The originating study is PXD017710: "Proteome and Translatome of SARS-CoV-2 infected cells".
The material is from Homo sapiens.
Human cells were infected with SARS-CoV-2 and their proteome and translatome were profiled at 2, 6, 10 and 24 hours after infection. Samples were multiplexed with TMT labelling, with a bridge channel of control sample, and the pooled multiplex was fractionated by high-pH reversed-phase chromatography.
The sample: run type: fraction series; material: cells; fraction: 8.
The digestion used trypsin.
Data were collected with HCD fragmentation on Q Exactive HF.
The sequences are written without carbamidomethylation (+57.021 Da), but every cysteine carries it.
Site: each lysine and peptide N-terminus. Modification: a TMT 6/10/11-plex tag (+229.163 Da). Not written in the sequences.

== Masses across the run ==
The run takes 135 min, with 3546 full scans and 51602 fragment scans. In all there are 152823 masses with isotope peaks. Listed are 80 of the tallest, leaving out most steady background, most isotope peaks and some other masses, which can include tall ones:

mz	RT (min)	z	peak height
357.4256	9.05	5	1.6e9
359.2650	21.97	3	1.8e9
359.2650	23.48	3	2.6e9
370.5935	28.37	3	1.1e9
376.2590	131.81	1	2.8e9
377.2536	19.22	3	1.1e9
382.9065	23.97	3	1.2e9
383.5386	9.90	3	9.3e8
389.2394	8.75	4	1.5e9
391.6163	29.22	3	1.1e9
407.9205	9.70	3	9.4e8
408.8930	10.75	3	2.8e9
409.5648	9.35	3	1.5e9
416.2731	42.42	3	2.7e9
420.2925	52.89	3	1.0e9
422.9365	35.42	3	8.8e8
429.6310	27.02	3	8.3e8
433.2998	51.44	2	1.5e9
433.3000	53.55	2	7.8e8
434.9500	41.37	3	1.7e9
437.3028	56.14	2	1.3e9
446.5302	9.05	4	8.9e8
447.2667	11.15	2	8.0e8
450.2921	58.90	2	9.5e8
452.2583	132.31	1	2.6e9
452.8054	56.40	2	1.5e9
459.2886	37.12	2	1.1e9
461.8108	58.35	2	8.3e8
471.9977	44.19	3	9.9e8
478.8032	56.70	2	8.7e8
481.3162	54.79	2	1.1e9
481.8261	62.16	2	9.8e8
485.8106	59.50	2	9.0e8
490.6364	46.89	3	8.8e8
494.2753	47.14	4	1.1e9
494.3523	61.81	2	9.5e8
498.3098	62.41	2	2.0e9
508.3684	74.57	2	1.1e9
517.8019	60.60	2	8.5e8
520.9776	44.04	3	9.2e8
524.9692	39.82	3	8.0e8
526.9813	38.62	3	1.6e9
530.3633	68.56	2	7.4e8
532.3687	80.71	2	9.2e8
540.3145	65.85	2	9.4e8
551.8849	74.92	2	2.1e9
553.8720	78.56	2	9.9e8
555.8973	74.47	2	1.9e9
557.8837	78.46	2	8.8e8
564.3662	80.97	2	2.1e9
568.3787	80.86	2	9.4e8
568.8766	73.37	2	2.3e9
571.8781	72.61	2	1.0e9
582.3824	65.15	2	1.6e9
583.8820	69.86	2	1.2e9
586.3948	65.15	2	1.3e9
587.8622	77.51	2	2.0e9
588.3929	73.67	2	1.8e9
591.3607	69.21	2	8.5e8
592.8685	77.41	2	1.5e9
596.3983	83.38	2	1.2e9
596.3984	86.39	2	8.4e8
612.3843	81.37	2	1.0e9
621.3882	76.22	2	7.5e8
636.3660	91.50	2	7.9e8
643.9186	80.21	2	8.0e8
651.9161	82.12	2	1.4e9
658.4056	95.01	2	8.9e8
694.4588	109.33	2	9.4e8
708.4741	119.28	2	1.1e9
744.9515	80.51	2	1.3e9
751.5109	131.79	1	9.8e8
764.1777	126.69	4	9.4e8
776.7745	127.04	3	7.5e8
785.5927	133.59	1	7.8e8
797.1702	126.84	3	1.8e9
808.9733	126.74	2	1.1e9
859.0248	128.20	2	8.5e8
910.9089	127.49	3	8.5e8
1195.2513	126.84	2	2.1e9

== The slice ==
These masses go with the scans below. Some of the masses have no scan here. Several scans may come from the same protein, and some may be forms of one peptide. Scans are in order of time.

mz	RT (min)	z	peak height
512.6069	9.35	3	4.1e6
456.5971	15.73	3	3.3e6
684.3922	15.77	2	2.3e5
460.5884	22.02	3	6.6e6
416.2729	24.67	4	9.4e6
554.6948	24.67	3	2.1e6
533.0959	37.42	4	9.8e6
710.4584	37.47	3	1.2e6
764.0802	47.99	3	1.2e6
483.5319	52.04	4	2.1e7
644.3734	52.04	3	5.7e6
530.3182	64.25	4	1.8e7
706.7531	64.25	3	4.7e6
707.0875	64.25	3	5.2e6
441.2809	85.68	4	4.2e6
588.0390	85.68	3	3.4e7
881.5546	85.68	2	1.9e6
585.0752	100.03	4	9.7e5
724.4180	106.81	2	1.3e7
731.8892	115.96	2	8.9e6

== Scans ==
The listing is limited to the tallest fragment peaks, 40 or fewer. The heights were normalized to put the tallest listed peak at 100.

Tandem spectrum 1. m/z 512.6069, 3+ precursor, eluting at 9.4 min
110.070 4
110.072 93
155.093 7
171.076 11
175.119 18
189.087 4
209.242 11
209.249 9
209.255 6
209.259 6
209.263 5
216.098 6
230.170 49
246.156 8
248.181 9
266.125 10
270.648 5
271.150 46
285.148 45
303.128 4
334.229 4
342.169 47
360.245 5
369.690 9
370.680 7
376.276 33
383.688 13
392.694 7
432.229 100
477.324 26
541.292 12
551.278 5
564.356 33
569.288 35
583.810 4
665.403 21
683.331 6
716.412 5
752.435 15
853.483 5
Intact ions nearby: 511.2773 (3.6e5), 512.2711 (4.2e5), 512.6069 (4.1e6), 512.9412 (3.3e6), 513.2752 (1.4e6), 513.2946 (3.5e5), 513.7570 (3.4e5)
Rank 1: SDHNTSTSTK (firm, 99%)
From: MYND-type zinc finger-containing chromatin reader ZMYND8 (ZMYND8, Q9ULU4)
Fragment ions: 376.28 y1+; 477.32 y2+; 564.36 y3+; 665.40 y4+; 752.44 y5+; 853.48 y6+; 432.23 b2+; 569.29 b3+; 285.15 b3++; 683.33 b4+; 342.17 b4++; 392.69 b5++; 551.28 b3-H2O+; 383.69 b5-H2O++; 541.29 a3+; 171.08 internal TS-H2O; 189.09 internal TS; 216.10 internal NT; 303.13 internal NTS; 110.07 immonium H; 230.17 whole tag

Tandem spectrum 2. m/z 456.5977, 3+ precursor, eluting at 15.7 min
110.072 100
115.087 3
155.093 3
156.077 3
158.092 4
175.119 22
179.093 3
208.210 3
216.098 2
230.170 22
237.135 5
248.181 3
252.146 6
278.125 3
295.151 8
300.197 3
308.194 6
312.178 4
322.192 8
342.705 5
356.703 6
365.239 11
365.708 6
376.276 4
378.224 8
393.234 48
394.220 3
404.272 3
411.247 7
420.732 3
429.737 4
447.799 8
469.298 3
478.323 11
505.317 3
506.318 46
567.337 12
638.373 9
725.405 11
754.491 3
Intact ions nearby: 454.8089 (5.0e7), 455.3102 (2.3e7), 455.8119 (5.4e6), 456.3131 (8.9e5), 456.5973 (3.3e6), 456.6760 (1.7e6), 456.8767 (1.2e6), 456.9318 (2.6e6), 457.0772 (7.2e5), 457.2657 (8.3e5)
Rank 1: YIHSAGVVHR (firm, 99%)
From: Mitogen-activated protein kinase 13 (MAPK13, O15264)
Fragment ions: 175.12 y1+; 312.18 y2+; 411.25 y3+; 567.34 y5+; 638.37 y6+; 725.41 y7+; 393.23 b1+; 506.32 b2+; 322.19 b3++; 365.71 b4++; 429.74 b6++; 158.09 y1-NH3+; 295.15 y2-NH3+; 394.22 y3-NH3+; 356.70 b4-H2O++; 420.73 b6-H2O++; 365.24 a1+; 478.32 a2+; 216.10 internal SAG; 237.14 internal VH; 110.07 immonium H; 230.17 whole tag

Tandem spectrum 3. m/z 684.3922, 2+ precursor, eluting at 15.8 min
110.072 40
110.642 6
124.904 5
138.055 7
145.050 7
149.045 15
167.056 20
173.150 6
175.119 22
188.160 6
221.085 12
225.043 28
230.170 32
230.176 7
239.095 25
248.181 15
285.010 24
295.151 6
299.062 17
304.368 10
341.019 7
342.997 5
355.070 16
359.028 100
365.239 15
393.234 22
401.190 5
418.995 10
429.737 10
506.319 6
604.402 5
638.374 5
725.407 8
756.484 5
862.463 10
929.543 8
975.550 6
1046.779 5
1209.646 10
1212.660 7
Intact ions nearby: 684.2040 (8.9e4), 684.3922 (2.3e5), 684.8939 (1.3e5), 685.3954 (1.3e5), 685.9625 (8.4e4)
Same neutral mass as scan 2, in a different charge state and at about the same time. The peaks in common include scan 2's b1+, b2+, b6++, y1+, y6+ and y7+.
Rank 1: YIHSAGVVHR (firm, 99%)
From: Mitogen-activated protein kinase 13 (MAPK13, O15264)
Fragment ions: 175.12 y1+; 638.37 y6+; 725.41 y7+; 862.46 y8+; 975.55 y9+; 393.23 b1+; 506.32 b2+; 429.74 b6++; 295.15 y2-NH3+; 365.24 a1+; 110.07 immonium H; 230.17 whole tag

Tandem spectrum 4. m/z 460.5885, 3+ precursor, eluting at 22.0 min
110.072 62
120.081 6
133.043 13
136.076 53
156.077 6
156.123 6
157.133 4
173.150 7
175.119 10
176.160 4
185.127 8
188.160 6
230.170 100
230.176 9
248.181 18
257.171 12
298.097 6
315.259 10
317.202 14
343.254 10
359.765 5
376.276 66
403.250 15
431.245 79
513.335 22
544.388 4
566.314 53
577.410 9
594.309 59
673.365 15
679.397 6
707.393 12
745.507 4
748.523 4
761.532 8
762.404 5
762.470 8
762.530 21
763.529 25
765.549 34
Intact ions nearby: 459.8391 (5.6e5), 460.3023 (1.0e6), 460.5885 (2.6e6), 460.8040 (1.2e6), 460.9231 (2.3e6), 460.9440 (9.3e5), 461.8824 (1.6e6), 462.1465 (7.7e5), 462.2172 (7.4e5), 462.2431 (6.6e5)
Rank 1: SNYICHK (firm, 99%)
From: Rho-associated protein kinase 2 (ROCK2, O75116)
Fragment ions: 376.28 y1+; 513.34 y2+; 257.17 y2++; 673.37 y3+; 317.20 b1+; 431.25 b2+; 594.31 b3+; 707.39 b4+; 403.25 a2+; 566.31 a3+; 679.40 a4+; 298.10 internal CH; 110.07 immonium H; 133.04 immonium C(cam); 136.08 immonium Y; 230.17 whole tag

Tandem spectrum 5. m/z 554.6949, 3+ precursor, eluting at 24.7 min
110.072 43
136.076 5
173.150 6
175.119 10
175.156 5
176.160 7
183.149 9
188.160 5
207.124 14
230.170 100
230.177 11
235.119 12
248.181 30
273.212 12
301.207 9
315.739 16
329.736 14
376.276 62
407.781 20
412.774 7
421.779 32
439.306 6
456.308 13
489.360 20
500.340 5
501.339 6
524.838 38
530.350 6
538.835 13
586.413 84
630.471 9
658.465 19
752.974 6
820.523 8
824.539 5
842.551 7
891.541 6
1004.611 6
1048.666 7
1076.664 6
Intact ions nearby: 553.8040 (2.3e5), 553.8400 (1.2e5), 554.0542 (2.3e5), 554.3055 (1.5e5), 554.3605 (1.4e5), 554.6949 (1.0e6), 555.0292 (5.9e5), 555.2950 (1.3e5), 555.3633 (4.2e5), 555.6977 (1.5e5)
Rank 1: AKPSPHPIK (firm, 99%)
From: MYND-type zinc finger-containing chromatin reader ZMYND8 (ZMYND8, Q9ULU4)
Fragment ions: 376.28 y1+; 489.36 y2+; 586.41 y3+; 820.52 y5+; 1004.61 y7+; 301.21 b1+; 658.47 b2+; 329.74 b2++; 842.55 b4+; 421.78 b4++; 1076.66 b6+; 538.84 b6++; 824.54 b4-H2O+; 412.77 b4-H2O++; 273.21 a1+; 630.47 a2+; 1048.67 a6+; 207.12 internal PH-CO; 235.12 internal PH; 110.07 immonium H; 230.17 whole tag

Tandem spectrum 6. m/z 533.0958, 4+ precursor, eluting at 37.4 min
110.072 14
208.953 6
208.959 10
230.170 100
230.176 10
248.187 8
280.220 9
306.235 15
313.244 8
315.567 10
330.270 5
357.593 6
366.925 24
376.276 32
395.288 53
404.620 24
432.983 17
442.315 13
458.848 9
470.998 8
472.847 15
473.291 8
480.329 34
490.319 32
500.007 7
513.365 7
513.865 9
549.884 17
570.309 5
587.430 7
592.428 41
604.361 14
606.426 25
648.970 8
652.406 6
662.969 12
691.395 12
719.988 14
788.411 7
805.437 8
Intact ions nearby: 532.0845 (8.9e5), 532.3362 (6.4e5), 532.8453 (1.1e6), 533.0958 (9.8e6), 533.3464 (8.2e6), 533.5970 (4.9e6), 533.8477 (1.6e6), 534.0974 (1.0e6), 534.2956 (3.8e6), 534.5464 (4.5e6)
Rank 1: KKPGLLNSNNK (firm, 99%)
From: MYND-type zinc finger-containing chromatin reader ZMYND8 (ZMYND8, Q9ULU4)
Fragment ions: 376.28 y1+; 490.32 y2+; 604.36 y3+; 691.40 y4+; 805.44 y5+; 587.43 b1+; 472.85 b2++; 315.57 b2+++; 549.88 b4++; 366.93 b4+++; 606.43 b5++; 404.62 b5+++; 662.97 b6++; 442.32 b6+++; 719.99 b7++; 480.33 b7+++; 473.29 y2-NH3+; 788.41 y5-NH3+; 230.17 whole tag

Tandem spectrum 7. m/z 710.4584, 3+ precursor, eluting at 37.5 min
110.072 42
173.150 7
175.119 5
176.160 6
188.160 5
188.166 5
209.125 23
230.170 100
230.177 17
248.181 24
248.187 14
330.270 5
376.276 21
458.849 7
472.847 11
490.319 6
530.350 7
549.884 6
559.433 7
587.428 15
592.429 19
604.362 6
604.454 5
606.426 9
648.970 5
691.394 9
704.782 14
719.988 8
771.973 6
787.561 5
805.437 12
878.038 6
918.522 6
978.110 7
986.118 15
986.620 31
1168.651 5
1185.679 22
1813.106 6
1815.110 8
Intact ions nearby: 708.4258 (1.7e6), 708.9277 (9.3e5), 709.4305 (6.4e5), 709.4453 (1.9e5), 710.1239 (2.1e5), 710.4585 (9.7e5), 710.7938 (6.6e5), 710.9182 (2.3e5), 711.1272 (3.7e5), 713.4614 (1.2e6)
Same neutral mass as scan 6, in a different charge state and at about the same time. Recurring here: scan 6's b4++, b5++, b7++, y1+, y2+, y3+, y4+ and y5+.
Rank 1: KKPGLLNSNNK (firm, 99%)
From: MYND-type zinc finger-containing chromatin reader ZMYND8 (ZMYND8, Q9ULU4)
Fragment ions: 376.28 y1+; 490.32 y2+; 604.36 y3+; 691.39 y4+; 805.44 y5+; 918.52 y6+; 1185.68 y9+; 771.97 y10++; 587.43 b1+; 472.85 b2++; 549.88 b4++; 606.43 b5++; 719.99 b7++; 1168.65 y9-NH3+; 559.43 a1+; 704.78 p-NH3+++; 230.17 whole tag

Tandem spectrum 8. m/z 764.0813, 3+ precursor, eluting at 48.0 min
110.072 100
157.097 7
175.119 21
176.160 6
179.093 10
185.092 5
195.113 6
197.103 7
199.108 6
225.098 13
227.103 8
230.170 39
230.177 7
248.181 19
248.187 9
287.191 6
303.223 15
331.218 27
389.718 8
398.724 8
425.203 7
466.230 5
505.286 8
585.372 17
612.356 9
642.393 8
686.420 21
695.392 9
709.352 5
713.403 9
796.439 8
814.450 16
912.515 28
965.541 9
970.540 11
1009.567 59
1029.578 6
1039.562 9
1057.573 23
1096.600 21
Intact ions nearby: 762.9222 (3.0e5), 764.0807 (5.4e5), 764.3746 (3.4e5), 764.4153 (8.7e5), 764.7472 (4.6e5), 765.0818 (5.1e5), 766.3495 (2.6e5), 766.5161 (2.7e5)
Rank 1: TPPSTTVGSHSPPETPVLTR (firm, 99%)
From: MYND-type zinc finger-containing chromatin reader ZMYND8 (ZMYND8, Q9ULU4)
Fragment ions: 175.12 y1+; 585.37 y5+; 686.42 y6+; 912.52 y8+; 1009.57 y9+; 505.29 y9++; 1096.60 y10+; 331.22 b1+; 612.36 b4+; 713.40 b5+; 814.45 b6+; 970.54 b8+; 1057.57 b9+; 695.39 b5-H2O+; 796.44 b6-H2O+; 1039.56 b9-H2O+; 303.22 a1+; 1029.58 a9+; 157.10 internal VG; 185.09 internal PS; 195.11 internal PP; 197.10 internal SH-CO; 199.11 internal TP; 225.10 internal SH; 227.10 internal PE; 425.20 internal PPET; 110.07 immonium H; 230.17 whole tag

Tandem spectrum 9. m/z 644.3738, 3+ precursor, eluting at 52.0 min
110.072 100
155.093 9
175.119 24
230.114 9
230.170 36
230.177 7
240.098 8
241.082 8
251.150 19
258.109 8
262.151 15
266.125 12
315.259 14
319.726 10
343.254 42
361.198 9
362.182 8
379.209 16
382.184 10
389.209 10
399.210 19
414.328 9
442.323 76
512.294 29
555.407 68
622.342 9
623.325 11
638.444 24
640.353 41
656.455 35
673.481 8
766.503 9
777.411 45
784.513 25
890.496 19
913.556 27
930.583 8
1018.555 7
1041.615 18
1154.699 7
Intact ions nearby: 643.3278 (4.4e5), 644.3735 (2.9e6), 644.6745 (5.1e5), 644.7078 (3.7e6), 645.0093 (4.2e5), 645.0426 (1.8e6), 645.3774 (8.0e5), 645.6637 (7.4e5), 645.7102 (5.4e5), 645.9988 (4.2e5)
Rank 1: LVLTQEQLHQLHSR (firm, 99%)
From: Dynactin subunit 1 (DCTN1, Q14203)
Fragment ions: 175.12 y1+; 262.15 y2+; 399.21 y3+; 512.29 y4+; 640.35 y5+; 777.41 y6+; 389.21 y6++; 890.50 y7+; 1018.56 y8+; 343.25 b1+; 442.32 b2+; 555.41 b3+; 656.46 b4+; 784.51 b5+; 913.56 b6+; 1041.62 b7+; 1154.70 b8+; 382.18 y3-NH3+; 622.34 y5-H2O+; 623.33 y5-NH3+; 638.44 b4-H2O+; 766.50 b5-H2O+; 315.26 a1+; 414.33 a2+; 230.11 internal TQ; 240.10 internal QE-H2O; 251.15 internal LH; 258.11 internal QE; 266.13 internal HQ; 379.21 internal QLH; 110.07 immonium H; 230.17 whole tag

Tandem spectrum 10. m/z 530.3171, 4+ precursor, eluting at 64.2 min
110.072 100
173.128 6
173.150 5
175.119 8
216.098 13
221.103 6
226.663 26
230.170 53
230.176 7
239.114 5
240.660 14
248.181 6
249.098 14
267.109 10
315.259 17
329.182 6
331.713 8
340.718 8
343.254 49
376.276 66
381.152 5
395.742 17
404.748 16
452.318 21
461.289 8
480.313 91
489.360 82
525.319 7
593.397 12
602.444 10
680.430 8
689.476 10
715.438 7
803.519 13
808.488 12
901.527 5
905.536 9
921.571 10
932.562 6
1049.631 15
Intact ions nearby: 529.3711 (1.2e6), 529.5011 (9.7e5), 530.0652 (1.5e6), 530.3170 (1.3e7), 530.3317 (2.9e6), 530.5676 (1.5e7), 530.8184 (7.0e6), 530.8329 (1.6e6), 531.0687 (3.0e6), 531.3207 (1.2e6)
Rank 1: LHISQLQHENSILK (firm, 99%)
From: Dynactin subunit 1 (DCTN1, Q14203)
Fragment ions: 376.28 y1+; 489.36 y2+; 602.44 y3+; 689.48 y4+; 803.52 y5+; 932.56 y6+; 343.25 b1+; 480.31 b2+; 240.66 b2++; 593.40 b3+; 680.43 b4+; 340.72 b4++; 808.49 b5+; 404.75 b5++; 921.57 b6+; 461.29 b6++; 1049.63 b7+; 525.32 b7++; 331.71 b4-H2O++; 395.74 b5-H2O++; 315.26 a1+; 452.32 a2+; 216.10 internal SQ; 239.11 internal HE-CO; 249.10 internal HE-H2O; 267.11 internal HE; 329.18 internal ISQ; 381.15 internal HEN; 110.07 immonium H; 230.17 whole tag

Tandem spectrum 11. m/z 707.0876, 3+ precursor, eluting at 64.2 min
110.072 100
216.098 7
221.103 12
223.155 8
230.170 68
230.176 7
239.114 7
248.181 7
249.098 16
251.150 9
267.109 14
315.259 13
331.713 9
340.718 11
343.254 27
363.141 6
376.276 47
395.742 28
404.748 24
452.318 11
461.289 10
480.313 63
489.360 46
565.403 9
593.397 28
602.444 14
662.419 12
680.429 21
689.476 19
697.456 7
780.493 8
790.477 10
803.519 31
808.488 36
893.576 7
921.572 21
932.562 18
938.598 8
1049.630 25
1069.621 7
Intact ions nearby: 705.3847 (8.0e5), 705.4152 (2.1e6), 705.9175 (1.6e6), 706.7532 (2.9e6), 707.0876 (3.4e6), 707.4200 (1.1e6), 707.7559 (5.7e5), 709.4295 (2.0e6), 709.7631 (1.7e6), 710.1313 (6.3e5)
Rank 1: LHISQLQHENSILK isolated at M+1 (firm, 99%)
From: Dynactin subunit 1 (DCTN1, Q14203)
Fragment ions: 376.28 y1+; 489.36 y2+; 602.44 y3+; 689.48 y4+; 803.52 y5+; 932.56 y6+; 1069.62 y7+; 343.25 b1+; 480.31 b2+; 593.40 b3+; 680.43 b4+; 340.72 b4++; 808.49 b5+; 404.75 b5++; 921.57 b6+; 461.29 b6++; 1049.63 b7+; 662.42 b4-H2O+; 331.71 b4-H2O++; 790.48 b5-H2O+; 395.74 b5-H2O++; 315.26 a1+; 452.32 a2+; 565.40 a3+; 780.49 a5+; 893.58 a6+; 216.10 internal SQ; 223.16 internal HI-CO; 239.11 internal HE-CO; 249.10 internal HE-H2O; 251.15 internal HI; 267.11 internal HE; 110.07 immonium H; 230.17 whole tag

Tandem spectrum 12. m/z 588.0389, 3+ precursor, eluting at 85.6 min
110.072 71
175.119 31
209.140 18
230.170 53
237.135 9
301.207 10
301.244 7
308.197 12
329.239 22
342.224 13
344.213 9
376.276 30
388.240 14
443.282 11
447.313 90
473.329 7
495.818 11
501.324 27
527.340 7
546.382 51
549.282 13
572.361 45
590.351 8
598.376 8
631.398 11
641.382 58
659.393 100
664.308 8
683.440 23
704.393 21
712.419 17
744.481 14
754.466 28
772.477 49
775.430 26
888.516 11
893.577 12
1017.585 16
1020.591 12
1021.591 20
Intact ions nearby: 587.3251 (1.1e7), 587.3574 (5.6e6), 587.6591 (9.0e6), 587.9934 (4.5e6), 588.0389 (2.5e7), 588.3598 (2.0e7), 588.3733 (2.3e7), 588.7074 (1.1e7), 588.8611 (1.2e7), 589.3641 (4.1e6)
Rank 1: ASLASLPPLHVAK (firm, 99%)
From: Dynactin subunit 1 (DCTN1, Q14203)
Fragment ions: 376.28 y1+; 447.31 y2+; 546.38 y3+; 683.44 y4+; 342.22 y4++; 893.58 y6+; 495.82 y7++; 631.40 y10++; 301.21 b1+; 388.24 b2+; 501.32 b3+; 572.36 b4+; 659.39 b5+; 772.48 b6+; 641.38 b5-H2O+; 754.47 b6-H2O+; 473.33 a3+; 744.48 a6+; 209.14 internal HV-CO; 237.14 internal HV; 308.20 internal LPP; 110.07 immonium H; 230.17 whole tag
Probable co-eluting peptide: NVFNALIR (2+), giving 175.12 y1+; 443.28 b2+; 590.35 b3+; 704.39 b4+; 775.43 b5+; 888.52 b6+

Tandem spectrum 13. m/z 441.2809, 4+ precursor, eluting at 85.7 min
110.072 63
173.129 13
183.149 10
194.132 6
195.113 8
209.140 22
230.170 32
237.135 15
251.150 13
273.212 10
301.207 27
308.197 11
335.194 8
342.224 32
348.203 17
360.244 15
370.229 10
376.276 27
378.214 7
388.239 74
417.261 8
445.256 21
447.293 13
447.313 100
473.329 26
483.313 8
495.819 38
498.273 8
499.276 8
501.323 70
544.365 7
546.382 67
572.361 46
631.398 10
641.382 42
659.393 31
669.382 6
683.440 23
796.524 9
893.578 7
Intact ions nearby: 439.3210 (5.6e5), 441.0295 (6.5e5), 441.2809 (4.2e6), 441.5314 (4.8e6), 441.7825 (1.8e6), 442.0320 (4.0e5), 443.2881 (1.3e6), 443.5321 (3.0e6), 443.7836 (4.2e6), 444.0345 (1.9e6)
The same neutral mass as scan 12, at another charge and at about the same time. Shared peaks include scan 12's y1+, y2+, y3+, y4+, y4++, y6+, y7++ and y10++.
Rank 1: ASLASLPPLHVAK (firm, 99%)
From: Dynactin subunit 1 (DCTN1, Q14203)
Fragment ions: 376.28 y1+; 447.31 y2+; 546.38 y3+; 683.44 y4+; 342.22 y4++; 796.52 y5+; 893.58 y6+; 447.29 y6++; 495.82 y7++; 631.40 y10++; 301.21 b1+; 388.24 b2+; 501.32 b3+; 572.36 b4+; 659.39 b5+; 370.23 b2-H2O+; 483.31 b3-H2O+; 641.38 b5-H2O+; 273.21 a1+; 360.24 a2+; 473.33 a3+; 544.37 a4+; 195.11 internal PP; 209.14 internal HV-CO; 237.14 internal HV; 251.15 internal LH; 308.20 internal LPP; 348.20 internal PLH; 445.26 internal PPLH; 110.07 immonium H; 230.17 whole tag

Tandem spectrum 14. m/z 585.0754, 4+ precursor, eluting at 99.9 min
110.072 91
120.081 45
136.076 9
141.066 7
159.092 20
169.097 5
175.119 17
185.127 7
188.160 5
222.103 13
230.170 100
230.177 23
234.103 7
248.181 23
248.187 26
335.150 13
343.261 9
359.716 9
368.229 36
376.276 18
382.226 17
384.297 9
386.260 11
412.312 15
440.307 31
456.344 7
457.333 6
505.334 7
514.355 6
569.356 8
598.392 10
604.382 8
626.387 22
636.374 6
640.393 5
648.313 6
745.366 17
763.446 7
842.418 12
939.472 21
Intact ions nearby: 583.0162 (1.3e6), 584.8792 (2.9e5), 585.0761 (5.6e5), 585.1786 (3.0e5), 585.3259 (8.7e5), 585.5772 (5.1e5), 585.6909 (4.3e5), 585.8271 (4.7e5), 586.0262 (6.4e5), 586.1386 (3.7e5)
Rank 1: PLWHMFKPPPALECR (firm, 99%)
From: Rho-associated protein kinase 2 (ROCK2, O75116)
Fragment ions: 175.12 y1+; 335.15 y2+; 648.31 y5+; 745.37 y6+; 842.42 y7+; 939.47 y8+; 440.31 b2+; 626.39 b3+; 763.45 b4+; 382.23 b4++; 412.31 a2+; 598.39 a3+; 169.10 internal PA; 185.13 internal AL; 505.33 internal FK; 636.37 internal MFK; 110.07 immonium H; 120.08 immonium F; 159.09 immonium W; 230.17 whole tag

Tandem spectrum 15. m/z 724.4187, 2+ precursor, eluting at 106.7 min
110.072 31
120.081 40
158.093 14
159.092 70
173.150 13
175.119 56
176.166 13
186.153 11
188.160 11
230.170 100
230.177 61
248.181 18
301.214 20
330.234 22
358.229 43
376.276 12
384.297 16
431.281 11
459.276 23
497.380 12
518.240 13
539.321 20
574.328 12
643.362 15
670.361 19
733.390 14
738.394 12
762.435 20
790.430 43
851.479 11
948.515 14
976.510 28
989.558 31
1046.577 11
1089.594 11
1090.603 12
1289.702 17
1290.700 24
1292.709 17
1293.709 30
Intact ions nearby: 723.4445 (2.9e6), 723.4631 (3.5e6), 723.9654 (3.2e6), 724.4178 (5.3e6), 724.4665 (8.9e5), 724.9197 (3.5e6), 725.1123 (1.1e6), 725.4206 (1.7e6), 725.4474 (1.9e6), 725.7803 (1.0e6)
Rank 1: QTPSFWILAR (firm, 99%)
From: NEDD8-activating enzyme E1 regulatory subunit (NAE1, Q13564)
Fragment ions: 175.12 y1+; 989.56 y8+; 1090.60 y9+; 358.23 b1+; 459.28 b2+; 643.36 b4+; 790.43 b5+; 976.51 b6+; 1089.59 b7+; 158.09 y1-NH3+; 330.23 a1+; 431.28 a2+; 762.44 a5+; 948.52 a6+; 518.24 internal PSFW; 120.08 immonium F; 159.09 immonium W; 230.17 whole tag

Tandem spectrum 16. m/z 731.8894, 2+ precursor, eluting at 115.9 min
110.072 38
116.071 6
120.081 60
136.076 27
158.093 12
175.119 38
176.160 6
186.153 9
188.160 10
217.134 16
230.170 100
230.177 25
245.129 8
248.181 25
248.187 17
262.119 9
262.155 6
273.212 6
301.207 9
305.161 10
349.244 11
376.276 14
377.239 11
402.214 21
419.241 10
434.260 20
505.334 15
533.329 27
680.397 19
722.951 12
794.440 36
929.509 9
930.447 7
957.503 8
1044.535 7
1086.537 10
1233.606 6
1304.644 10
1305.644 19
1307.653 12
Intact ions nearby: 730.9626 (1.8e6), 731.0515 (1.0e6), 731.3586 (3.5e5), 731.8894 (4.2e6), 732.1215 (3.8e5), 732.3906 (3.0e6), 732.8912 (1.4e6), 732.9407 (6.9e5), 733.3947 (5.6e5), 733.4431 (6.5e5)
Rank 1: FGVFNYSPFR (firm, 99%)
From: MYND-type zinc finger-containing chromatin reader ZMYND8 (ZMYND8, Q9ULU4)
Fragment ions: 175.12 y1+; 419.24 y3+; 930.45 y7+; 1086.54 y9+; 377.24 b1+; 434.26 b2+; 533.33 b3+; 680.40 b4+; 794.44 b5+; 957.50 b6+; 1044.54 b7+; 158.09 y1-NH3+; 305.16 y2-NH3+; 402.21 y3-NH3+; 349.24 a1+; 505.33 a3+; 929.51 a6+; 217.13 internal PF-CO; 245.13 internal PF; 262.12 internal FN; 120.08 immonium F; 136.08 immonium Y; 230.17 whole tag

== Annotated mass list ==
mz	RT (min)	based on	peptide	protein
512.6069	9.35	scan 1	SDHNTSTSTK	ZMYND8
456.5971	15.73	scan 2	YIHSAGVVHR	MAPK13
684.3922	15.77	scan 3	YIHSAGVVHR	MAPK13
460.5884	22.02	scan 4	SNYICHK	ROCK2
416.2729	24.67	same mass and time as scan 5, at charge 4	AKPSPHPIK	ZMYND8
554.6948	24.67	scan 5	AKPSPHPIK	ZMYND8
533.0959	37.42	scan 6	KKPGLLNSNNK	ZMYND8
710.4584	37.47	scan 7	KKPGLLNSNNK	ZMYND8
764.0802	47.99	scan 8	TPPSTTVGSHSPPETPVLTR	ZMYND8
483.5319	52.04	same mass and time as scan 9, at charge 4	LVLTQEQLHQLHSR	DCTN1
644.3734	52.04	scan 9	LVLTQEQLHQLHSR	DCTN1
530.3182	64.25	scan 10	LHISQLQHENSILK	DCTN1
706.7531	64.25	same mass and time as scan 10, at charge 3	LHISQLQHENSILK	DCTN1
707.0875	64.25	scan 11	LHISQLQHENSILK isolated at M+1	DCTN1
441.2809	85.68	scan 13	ASLASLPPLHVAK	DCTN1
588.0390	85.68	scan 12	ASLASLPPLHVAK	DCTN1
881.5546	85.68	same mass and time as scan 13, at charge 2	ASLASLPPLHVAK	DCTN1
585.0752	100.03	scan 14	PLWHMFKPPPALECR	ROCK2
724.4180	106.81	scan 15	QTPSFWILAR	NAE1
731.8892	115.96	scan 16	FGVFNYSPFR	ZMYND8

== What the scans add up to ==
- Scans 1, 5, 6, 7, 8 and 16: 5 peptides of MYND-type zinc finger-containing chromatin reader ZMYND8 (ZMYND8, Q9ULU4). These scans cover residues 46-56, 357-366, 679-687, 746-765 and 1163-1172 of its 1186 residues.
- Scans 4 and 14: 2 peptides of Rho-associated protein kinase 2 (ROCK2, O75116). These scans cover residues 1253-1259 and 1280-1294 of its 1388 residues.
- Scans 9, 10, 11, 12 and 13: 3 peptides of Dynactin subunit 1 (DCTN1, Q14203). These scans cover residues 1102-1115, 1121-1133 and 1262-1275 of its 1278 residues.